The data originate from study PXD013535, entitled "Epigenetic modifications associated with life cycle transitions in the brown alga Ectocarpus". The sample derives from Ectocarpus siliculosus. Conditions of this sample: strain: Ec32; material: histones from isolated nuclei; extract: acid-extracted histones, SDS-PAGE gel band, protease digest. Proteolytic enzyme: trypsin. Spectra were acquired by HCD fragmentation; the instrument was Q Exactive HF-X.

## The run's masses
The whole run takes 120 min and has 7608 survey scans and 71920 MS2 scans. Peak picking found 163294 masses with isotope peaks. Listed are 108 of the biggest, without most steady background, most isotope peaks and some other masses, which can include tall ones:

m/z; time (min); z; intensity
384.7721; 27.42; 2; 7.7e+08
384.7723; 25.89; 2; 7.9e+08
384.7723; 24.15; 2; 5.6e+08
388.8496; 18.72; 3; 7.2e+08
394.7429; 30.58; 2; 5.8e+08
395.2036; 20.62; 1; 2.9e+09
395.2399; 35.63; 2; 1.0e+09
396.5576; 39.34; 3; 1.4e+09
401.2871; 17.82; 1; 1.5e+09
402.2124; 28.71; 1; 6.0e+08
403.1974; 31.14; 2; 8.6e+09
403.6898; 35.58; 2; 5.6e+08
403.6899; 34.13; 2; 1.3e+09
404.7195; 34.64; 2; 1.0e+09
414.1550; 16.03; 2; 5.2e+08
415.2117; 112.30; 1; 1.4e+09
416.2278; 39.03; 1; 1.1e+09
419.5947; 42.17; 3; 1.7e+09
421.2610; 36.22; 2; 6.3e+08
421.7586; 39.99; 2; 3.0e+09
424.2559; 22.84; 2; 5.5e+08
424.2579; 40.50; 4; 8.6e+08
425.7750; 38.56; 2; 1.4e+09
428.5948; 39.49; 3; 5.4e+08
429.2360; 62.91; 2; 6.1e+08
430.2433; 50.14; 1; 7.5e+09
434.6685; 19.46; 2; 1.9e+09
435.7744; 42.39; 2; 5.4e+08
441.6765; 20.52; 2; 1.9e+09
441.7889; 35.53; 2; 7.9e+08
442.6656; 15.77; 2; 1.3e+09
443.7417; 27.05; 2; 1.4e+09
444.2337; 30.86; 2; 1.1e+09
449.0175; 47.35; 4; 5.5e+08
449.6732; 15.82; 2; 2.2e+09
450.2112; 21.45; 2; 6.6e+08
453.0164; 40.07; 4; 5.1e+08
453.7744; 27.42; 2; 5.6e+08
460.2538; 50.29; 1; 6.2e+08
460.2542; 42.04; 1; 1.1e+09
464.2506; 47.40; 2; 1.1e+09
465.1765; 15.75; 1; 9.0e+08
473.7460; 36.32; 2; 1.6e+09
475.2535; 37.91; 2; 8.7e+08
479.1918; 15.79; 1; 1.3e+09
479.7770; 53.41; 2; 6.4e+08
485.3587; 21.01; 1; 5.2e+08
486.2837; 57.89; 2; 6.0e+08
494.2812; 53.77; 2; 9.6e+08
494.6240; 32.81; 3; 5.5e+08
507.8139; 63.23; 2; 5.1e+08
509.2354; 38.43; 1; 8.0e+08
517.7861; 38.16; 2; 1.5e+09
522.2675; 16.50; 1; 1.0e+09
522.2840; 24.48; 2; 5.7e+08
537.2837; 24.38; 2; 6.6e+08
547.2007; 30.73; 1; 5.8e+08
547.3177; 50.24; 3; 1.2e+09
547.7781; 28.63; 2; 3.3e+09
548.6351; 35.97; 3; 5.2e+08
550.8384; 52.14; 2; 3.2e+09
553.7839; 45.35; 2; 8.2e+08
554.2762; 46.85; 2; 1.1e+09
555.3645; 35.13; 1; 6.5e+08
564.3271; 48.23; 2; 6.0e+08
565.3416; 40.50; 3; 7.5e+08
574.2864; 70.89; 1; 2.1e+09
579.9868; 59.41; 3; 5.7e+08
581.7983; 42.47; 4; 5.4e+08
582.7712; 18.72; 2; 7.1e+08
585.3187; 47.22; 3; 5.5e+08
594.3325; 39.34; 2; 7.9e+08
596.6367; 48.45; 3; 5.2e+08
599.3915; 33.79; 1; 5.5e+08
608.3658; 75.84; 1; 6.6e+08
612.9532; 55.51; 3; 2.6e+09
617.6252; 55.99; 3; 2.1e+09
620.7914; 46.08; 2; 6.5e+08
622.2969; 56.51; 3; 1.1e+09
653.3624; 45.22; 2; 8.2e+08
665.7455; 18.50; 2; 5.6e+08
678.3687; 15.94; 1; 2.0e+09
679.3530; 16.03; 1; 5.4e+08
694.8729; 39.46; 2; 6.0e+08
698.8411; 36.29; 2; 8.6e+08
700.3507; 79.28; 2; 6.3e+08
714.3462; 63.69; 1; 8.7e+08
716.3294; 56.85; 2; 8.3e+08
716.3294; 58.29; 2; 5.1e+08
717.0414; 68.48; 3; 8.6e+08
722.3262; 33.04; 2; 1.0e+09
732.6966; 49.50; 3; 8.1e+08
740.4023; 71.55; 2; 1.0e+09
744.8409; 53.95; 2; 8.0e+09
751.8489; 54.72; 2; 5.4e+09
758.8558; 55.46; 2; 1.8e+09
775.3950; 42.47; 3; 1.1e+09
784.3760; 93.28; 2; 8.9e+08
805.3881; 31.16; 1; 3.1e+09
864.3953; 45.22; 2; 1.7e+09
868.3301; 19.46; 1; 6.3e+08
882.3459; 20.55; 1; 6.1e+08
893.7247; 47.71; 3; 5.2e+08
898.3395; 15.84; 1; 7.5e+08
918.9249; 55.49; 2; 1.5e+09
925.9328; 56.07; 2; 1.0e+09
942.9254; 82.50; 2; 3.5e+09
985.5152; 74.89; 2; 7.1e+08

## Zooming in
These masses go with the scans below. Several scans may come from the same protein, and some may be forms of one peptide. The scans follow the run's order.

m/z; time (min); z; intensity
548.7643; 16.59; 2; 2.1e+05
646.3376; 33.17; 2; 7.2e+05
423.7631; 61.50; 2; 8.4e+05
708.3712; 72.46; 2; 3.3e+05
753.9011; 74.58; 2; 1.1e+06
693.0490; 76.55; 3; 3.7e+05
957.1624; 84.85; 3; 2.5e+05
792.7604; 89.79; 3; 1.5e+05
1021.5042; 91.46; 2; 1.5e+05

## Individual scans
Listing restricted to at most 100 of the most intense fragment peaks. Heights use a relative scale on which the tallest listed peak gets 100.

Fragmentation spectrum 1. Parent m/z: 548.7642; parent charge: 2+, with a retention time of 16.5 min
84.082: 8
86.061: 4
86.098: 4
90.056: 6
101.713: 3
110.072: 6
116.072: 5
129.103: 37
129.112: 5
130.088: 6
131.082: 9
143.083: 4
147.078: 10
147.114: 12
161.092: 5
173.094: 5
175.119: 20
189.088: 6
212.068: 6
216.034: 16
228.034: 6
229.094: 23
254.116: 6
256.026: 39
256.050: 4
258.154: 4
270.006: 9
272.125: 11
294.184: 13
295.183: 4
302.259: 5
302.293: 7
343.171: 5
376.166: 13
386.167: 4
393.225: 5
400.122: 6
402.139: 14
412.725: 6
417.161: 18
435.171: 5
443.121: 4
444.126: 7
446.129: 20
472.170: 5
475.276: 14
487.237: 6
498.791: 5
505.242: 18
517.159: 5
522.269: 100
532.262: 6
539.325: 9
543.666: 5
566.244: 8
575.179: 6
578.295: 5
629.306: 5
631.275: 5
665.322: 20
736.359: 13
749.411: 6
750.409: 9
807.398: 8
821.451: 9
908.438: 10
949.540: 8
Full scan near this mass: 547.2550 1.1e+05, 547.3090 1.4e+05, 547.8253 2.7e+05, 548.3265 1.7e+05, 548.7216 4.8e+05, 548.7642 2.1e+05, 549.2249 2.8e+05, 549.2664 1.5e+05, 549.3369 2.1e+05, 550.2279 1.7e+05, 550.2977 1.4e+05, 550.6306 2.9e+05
Best match: STTAASTSAGSR
P(correct): 95%
Protein: Glycyl-tRNA Synthetase (GlyRS, D7FJG6)
Peaks accounted for:
y(1) +R 175.119
y(6) 578.295
y(7) +S 665.322
y(8) +A 736.359
y(9) +A 807.398
y(10) +T 908.438
y(11)^2 +T 505.242
b(2) +ST 189.088
b(3)-H2O 272.125
a(2) 161.092
Imm-R 129.112

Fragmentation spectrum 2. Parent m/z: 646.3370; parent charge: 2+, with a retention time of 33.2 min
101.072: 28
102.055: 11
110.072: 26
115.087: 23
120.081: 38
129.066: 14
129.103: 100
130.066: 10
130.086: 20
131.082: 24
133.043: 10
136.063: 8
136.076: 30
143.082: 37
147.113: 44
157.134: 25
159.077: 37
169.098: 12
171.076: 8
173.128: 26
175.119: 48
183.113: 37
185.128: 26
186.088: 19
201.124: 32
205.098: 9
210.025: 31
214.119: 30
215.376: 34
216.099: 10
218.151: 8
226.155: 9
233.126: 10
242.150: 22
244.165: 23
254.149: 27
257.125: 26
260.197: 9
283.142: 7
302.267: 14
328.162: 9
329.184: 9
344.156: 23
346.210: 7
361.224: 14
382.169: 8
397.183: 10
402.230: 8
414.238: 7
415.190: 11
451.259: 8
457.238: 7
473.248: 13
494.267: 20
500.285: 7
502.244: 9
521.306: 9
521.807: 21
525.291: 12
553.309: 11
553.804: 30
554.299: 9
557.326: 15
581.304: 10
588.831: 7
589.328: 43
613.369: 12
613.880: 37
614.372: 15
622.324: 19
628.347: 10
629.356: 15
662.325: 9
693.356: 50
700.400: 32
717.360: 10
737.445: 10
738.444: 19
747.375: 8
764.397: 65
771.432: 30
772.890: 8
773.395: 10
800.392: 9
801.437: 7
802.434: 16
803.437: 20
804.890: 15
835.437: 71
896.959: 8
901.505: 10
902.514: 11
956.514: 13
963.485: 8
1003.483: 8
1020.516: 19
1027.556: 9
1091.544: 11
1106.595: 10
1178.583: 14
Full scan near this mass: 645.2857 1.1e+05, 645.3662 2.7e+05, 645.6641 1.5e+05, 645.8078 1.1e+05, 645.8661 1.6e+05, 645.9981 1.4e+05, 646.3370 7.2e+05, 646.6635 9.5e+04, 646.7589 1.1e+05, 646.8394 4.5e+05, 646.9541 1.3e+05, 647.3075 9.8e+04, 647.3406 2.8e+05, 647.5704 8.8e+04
Best match: ISAGQAAAQSM(+15.99)LK
P(correct): 99%
Protein: Pyruvate, phosphate dikinase (PPDK, D8LI11)
Peaks accounted for:
y(1) +K 147.113
y(2) +L 260.197
y(4) +SM(+15.99) 494.267
y(5) +Q 622.324
y(6) +A 693.356
y(7) +A 764.397
y(8) +A 835.437
y(9) +Q 963.485
y(10) +G 1020.516
y(11) +A 1091.544
y(12) +S 1178.583
b(2) +IS 201.124
b(4) +AG 329.184
b(5) +Q 457.238
y(1)-H2O 129.103
y(1)-NH3 130.086
y(7)-CH4SO 700.400
y(7)-NH3 747.375
y(8)-CH4SO 771.432
y(9)-H2O^2 473.248
y(10)-CH4SO 956.514
y(10)-NH3 1003.483
y(10)-NH3^2 502.244
y(11)-CH4SO 1027.556
b(2)-H2O 183.113
b(3)-H2O 254.149
b(7)-H2O 581.304
a(2) 173.128
a(3) 244.165
int. AAA 214.119
int. SAG 216.099
int. AGQ 257.125
int. AGQA 328.162
int. SAGQ 344.156
Imm-Q 101.072

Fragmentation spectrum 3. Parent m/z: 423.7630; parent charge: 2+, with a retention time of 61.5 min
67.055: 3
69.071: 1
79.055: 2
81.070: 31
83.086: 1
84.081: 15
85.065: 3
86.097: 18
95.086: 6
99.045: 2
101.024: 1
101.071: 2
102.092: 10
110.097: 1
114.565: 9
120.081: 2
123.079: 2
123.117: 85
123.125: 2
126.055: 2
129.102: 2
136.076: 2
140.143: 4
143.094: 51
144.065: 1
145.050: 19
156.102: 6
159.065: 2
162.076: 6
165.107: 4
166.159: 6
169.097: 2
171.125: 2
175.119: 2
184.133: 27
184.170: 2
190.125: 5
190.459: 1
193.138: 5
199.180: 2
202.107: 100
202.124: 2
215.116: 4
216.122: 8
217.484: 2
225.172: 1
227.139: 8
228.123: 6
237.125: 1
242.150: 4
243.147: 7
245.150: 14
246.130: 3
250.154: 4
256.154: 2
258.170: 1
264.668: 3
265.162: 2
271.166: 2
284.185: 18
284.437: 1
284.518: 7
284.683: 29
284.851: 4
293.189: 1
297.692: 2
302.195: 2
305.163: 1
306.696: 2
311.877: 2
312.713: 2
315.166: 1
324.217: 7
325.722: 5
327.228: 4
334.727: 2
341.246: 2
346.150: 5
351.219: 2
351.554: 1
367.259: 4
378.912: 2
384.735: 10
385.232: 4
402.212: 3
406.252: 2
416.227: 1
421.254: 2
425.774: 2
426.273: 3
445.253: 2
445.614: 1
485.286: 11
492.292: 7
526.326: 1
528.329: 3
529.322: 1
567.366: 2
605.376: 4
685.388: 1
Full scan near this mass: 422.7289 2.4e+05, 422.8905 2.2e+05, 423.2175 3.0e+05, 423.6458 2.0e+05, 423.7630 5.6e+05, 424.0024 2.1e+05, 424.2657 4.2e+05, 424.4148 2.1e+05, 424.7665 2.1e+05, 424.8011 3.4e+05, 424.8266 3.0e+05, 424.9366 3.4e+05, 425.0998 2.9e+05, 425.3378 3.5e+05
Best match: GAILAVFR
P(correct): 90%
Protein: Pyruvate, phosphate dikinase (PPDK, D8LI11)
Peaks accounted for:
y(1) +R 175.119
y(3) +VF 421.254
y(4) +A 492.292
y(5) +L 605.376
b(3) +GAI 242.150
b(5) +LA 426.273
y(2)-NH3 305.163
y(6)-NH3^2 351.219
a(2) 101.071
Imm-L/I 86.097
Imm-F 120.081

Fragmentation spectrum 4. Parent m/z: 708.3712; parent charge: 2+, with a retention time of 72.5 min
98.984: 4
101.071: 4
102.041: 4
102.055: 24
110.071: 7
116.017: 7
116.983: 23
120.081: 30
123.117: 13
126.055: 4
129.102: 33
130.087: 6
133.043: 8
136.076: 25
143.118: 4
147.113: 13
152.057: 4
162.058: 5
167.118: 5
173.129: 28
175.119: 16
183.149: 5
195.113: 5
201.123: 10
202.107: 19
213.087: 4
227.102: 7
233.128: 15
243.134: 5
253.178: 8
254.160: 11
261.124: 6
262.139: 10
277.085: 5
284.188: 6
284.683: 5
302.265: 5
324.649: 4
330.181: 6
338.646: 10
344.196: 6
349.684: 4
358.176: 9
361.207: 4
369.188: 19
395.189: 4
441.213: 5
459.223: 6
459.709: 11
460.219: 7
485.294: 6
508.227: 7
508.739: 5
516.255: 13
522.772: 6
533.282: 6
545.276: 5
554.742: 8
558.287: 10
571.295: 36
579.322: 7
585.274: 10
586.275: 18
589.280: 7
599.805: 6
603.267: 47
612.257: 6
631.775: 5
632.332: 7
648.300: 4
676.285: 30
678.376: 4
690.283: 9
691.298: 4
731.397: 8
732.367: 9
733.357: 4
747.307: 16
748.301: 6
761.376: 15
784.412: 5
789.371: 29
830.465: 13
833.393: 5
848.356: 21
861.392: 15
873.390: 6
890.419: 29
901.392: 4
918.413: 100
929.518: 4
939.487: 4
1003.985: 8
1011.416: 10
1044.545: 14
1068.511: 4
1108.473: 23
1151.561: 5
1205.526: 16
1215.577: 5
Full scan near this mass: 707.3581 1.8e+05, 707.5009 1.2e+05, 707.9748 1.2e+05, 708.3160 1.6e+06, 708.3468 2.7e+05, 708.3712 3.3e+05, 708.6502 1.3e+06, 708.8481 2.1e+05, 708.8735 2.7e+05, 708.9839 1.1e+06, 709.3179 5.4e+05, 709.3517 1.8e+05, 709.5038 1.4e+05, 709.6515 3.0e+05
Best match: GGSGLDVVVADIADK
P(correct): 90%
Protein: NADH:ubiquinone oxidoreductase intermediate-associated protein 30 domain-containing protein (Esi_0322_0034, D8LL63)
Peaks accounted for:
y(1) +K 147.113
y(2) +D 262.139
y(6) 632.332
y(7) +V 731.397
y(8) +V 830.465
y(9) +V 929.518
y(10) +D 1044.545
y(11)^2 +L 579.322
b(7) 586.275
b(9) +VV 784.412
y(1)-H2O 129.102
y(1)-NH3 130.087
a(7) 558.287

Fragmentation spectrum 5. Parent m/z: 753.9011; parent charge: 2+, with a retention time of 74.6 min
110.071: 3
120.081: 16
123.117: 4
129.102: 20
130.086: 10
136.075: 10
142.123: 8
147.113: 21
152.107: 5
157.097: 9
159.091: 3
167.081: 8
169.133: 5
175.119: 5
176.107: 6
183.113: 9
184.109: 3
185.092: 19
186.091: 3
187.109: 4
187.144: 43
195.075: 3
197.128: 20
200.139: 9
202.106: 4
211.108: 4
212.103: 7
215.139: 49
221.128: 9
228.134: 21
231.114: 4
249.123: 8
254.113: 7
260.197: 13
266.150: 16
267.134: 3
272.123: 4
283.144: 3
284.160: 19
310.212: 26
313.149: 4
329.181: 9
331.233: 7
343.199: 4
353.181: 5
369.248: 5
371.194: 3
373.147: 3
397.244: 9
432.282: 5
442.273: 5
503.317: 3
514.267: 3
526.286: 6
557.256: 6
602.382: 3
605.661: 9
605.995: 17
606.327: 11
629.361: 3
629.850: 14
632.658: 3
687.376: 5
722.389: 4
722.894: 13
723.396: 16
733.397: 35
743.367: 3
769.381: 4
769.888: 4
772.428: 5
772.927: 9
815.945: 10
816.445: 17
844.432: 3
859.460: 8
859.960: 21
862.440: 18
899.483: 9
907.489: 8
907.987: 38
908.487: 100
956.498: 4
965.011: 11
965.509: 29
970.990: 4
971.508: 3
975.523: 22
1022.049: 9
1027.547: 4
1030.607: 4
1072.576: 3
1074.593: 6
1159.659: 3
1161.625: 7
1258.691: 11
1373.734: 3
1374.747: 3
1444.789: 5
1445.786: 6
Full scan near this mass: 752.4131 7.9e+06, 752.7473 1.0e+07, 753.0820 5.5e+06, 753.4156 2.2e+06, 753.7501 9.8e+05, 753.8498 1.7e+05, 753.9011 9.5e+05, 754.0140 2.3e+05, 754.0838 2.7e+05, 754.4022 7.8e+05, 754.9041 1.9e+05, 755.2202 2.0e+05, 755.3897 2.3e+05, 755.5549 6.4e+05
Best match: FTPSVIEPSFGIGR
P(correct): 99%
Protein: Glycyl-tRNA Synthetase (GlyRS, D7FJG6)
Peaks accounted for:
y(1) +R 175.119
y(7) 733.397
y(8) +E 862.440
y(9) +I 975.523
y(10) +V 1074.593
y(11) +S 1161.625
y(12) +P 1258.691
b(2) +FT 249.123
y(8)-H2O 844.432
b(2)-H2O 231.114
b(5)-H2O 514.267
a(2) 221.128
Imm-F 120.081

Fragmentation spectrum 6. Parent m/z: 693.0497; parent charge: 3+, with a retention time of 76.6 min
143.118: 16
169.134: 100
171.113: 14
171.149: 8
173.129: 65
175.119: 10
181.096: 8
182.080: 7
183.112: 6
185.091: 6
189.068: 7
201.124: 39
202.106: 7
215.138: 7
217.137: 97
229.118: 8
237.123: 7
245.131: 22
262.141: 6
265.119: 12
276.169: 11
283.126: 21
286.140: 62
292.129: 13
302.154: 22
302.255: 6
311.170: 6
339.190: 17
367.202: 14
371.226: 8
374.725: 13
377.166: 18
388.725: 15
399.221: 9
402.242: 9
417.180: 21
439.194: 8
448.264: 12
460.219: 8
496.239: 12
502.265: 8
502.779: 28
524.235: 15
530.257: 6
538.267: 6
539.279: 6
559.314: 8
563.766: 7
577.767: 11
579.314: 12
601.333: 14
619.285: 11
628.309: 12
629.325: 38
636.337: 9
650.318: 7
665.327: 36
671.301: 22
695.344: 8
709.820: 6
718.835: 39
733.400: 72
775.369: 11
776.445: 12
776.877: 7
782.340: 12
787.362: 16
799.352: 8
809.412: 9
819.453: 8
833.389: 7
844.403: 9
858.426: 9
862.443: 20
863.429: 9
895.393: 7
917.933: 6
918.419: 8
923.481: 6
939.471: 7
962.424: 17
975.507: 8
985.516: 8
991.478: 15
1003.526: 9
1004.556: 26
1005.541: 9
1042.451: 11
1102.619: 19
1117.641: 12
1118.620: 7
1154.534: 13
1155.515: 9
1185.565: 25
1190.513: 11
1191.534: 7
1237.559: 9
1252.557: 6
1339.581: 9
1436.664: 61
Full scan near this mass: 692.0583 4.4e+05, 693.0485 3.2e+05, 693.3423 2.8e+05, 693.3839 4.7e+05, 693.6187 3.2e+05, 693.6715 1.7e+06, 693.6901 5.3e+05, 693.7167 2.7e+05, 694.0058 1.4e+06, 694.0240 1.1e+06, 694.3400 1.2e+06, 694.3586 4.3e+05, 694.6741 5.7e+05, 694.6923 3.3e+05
Against scan 5, this peptide measures about 570.34 Da heavier. Shared peaks include that scan's y(1), y(7), y(8) and y(9). Moved by the same mass: scan 5's b(2) to 819.453 (b(7) here).
Best match: ISEIKFTPSVIEPSFGIGR
P(correct): 99%
Protein: Glycyl-tRNA Synthetase (GlyRS, D7FJG6)
Peaks accounted for:
y(1) +R 175.119
y(4) +GIG 402.242
y(6) +SF 636.337
y(7) +P 733.400
y(7)^2 367.202
y(8) +E 862.443
y(9) +I 975.507
b(2) +IS 201.124
b(7) 819.453
b(9) +PS 1003.526
b(10) +V 1102.619
b(2)-H2O 183.112
b(9)-H2O 985.516
a(2) 173.129

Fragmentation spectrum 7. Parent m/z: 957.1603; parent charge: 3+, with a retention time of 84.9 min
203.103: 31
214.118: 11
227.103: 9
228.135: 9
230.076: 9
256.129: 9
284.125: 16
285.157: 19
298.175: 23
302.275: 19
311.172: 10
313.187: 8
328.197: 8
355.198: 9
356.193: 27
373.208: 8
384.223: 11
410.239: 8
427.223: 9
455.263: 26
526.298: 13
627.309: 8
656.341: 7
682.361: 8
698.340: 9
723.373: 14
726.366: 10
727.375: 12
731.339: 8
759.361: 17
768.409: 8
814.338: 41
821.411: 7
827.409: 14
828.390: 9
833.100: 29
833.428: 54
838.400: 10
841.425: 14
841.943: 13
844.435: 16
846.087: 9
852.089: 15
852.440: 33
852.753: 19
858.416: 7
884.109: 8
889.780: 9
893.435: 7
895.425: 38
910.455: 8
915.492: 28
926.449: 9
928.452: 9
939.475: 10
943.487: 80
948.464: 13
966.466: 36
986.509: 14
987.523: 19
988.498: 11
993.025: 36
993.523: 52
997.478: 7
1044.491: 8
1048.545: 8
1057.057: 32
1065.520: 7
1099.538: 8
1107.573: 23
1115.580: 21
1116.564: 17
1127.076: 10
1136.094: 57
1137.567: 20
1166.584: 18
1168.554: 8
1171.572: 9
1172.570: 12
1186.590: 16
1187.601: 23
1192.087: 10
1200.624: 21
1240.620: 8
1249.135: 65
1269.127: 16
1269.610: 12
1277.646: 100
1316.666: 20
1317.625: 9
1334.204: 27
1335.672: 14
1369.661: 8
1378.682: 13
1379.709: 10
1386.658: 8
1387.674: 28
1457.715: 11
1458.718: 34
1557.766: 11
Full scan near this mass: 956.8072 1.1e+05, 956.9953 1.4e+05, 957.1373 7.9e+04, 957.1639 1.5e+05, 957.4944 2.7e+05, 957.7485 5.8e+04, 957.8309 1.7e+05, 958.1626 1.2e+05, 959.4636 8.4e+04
Best match: TTIGPEGTQVGFFRPETAQGLFVNFR
P(correct): 90%
Protein: Glycyl-tRNA Synthetase (GlyRS, D7FJG6)
Peaks accounted for:
y(5) 682.361
y(16)^2 943.487
y(17)^2 +V 993.025
y(18)^2 +Q 1057.057
y(19)^2 +T 1107.573
y(20)^2 +G 1136.094
y(21)^2 +E 1200.624
y(22)^2 +P 1249.135
y(23)^2 +G 1277.646
y(24)^2 +I 1334.204
b(2) +TT 203.103
b(4) +IG 373.208
b(13) 1335.672
y(18)-NH3^2 1048.545
y(20)-H2O^2 1127.076
y(21)-NH3^2 1192.087
y(22)-NH3^2 1240.620
y(23)-NH3^2 1269.127
b(3)-H2O 298.175
b(4)-H2O 355.198
b(12)-NH3 1171.572
b(13)-H2O 1317.625
int. GPE 284.125
int. QVG 285.157
y(17)^2 iso1 993.523
b(12)-NH3 iso1 1172.570

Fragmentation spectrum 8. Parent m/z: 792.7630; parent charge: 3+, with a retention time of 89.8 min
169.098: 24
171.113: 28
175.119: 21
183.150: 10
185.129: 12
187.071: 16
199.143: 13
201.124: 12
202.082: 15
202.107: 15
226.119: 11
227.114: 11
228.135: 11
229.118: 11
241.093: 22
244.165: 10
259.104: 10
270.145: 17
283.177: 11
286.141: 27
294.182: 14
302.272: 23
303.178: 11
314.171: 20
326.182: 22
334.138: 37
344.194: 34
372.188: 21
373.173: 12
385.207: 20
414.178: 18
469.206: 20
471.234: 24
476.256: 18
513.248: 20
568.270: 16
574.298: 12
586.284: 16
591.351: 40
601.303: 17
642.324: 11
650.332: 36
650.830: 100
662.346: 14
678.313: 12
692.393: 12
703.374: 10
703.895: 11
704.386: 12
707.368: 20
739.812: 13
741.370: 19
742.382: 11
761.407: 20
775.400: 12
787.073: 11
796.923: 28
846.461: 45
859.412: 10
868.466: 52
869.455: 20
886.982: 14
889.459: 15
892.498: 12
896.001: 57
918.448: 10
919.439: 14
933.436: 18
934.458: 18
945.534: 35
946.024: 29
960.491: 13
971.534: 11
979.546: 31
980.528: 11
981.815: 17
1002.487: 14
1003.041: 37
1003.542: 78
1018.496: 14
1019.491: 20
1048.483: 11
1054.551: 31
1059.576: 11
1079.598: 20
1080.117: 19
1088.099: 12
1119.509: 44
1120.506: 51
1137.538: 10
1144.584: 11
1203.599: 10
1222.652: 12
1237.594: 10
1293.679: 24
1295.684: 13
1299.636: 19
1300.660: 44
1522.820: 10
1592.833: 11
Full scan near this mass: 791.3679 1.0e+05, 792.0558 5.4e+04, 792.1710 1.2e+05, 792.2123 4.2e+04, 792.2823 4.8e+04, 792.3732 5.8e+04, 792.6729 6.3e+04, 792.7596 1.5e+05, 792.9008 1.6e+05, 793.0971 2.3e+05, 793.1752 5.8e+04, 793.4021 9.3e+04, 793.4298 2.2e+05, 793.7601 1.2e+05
Against scan 4, the neutral mass is about 960.54 Da heavier. Shared peaks include scan 4's b(7). Shifted by that mass, divided by the ion's charge: scan 4's y(2) to 1222.652 (y(11) here), y(11)^2 to 1059.576 (y(20)^2 here).
Best match: GGSGLDVVVADIADKSSLTPSLFK
P(correct): 99%
Protein: NADH:ubiquinone oxidoreductase intermediate-associated protein 30 domain-containing protein (Esi_0322_0034, D8LL63)
Peaks accounted for:
y(2) +FK 294.182
y(5) +PSL 591.351
y(6) +T 692.393
y(8) +SL 892.498
y(9) +S 979.546
y(11) +DK 1222.652
y(12) +A 1293.679
y(13)^2 +I 703.895
y(14)^2 +D 761.407
y(15) +A 1592.833
y(15)^2 796.923
y(16)^2 +V 846.461
y(17)^2 +V 896.001
y(18)^2 +V 945.534
y(19)^2 +D 1003.041
y(20)^2 +L 1059.576
y(21)^2 +G 1088.099
b(3) +GGS 202.082
b(4) +G 259.104
b(5) +L 372.188
b(7) +DV 586.284
y(17)-H2O^2 886.982
y(21)-NH3^2 1079.598
b(4)-H2O 241.093
b(6)-H2O 469.206
b(7)-H2O 568.270
a(5) 344.194
precursor-NH3^3 787.073
int. GLD 286.141
int. DVV 314.171
int. SGLD 373.173
int. GLDV 385.207
y(19)^2 iso1 1003.542

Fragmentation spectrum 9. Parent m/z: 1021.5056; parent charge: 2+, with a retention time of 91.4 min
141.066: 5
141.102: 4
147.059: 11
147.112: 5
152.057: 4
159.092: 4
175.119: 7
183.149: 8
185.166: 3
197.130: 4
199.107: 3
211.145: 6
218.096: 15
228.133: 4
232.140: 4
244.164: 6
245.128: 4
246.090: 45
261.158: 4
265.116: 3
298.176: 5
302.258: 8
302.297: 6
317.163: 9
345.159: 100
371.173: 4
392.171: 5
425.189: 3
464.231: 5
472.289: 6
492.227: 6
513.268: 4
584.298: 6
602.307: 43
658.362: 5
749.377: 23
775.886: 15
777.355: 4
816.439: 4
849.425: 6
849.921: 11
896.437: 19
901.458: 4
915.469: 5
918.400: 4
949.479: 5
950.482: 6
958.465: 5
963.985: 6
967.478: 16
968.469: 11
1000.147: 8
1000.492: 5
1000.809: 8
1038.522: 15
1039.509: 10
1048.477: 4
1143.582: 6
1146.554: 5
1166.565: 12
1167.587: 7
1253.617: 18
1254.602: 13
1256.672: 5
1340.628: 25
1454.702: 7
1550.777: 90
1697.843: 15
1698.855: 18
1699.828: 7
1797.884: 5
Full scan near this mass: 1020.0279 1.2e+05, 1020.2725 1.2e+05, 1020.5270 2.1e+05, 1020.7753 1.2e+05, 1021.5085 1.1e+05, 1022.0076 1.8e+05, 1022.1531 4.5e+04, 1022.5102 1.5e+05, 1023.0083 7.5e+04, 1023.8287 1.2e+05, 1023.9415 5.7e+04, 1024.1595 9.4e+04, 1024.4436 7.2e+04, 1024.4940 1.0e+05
Best match: C(+71.04)AVFPLSSQAAFFPLC(+57.02)GR
P(correct): 75%
Protein: Glycyl-tRNA Synthetase (GlyRS, D7FJG6), if the peptide is right
Peaks accounted for:
y(1) +R 175.119
y(2) +G 232.140
y(3) +C(+57.02) 392.171
y(5) +PL 602.307
y(6) +F 749.377
y(7) +F 896.437
y(8) +A 967.478
y(9) +A 1038.522
y(10) +Q 1166.565
y(11) +S 1253.617
y(12) +S 1340.628
y(14) +PL 1550.777
y(14)^2 775.886
y(15) +F 1697.843
y(15)^2 849.425
b(2) +C(+71.04)A 246.090
b(3) +V 345.159
b(4) +F 492.227
b(11) 1146.554
a(1) 147.059
a(2) 218.096
a(3) 317.163
a(4) 464.231
int. PL-CO 183.149
int. PL 211.145
int. FP 245.128
int. PLS 298.176
int. PLC(+57.02) 371.173
int. PLSSQ 513.268
int. PLSSQA 584.298
y(15)^2 iso1 849.921
y(15) iso1 1698.855

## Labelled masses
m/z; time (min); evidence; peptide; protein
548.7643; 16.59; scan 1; STTAASTSAGSR; GlyRS
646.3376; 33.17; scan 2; ISAGQAAAQSM(+15.99)LK; PPDK
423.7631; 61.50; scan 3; GAILAVFR; PPDK
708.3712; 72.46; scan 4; GGSGLDVVVADIADK; NADH:ubiquinone oxidoreductase intermediate-associated protein 30 domain-containing protein (D8LL63)
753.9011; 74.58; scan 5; FTPSVIEPSFGIGR; GlyRS
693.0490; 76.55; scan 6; ISEIKFTPSVIEPSFGIGR; GlyRS
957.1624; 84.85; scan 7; TTIGPEGTQVGFFRPETAQGLFVNFR; GlyRS
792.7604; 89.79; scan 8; GGSGLDVVVADIADKSSLTPSLFK; NADH:ubiquinone oxidoreductase intermediate-associated protein 30 domain-containing protein (D8LL63)
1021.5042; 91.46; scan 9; C(+71.04)AVFPLSSQAAFFPLC(+57.02)GR (uncertain); GlyRS, if the peptide is right

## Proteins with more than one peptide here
- Scans 1, 5, 6 and 7: 4 peptides of Glycyl-tRNA Synthetase (GlyRS, D7FJG6). These scans cover residues 439-450, 707-732 and 981-999 of its 1194 residues. Scan 9 may belong here too.
- Scans 2 and 3: 2 peptides of Pyruvate, phosphate dikinase (PPDK, D8LI11). These scans cover residues 289-296 and 911-923 of its 946 residues.
- Scans 4 and 8: 2 peptides of NADH:ubiquinone oxidoreductase intermediate-associated protein 30 domain-containing protein (Esi_0322_0034, D8LL63). These scans cover residues 20-43 of its 476 residues.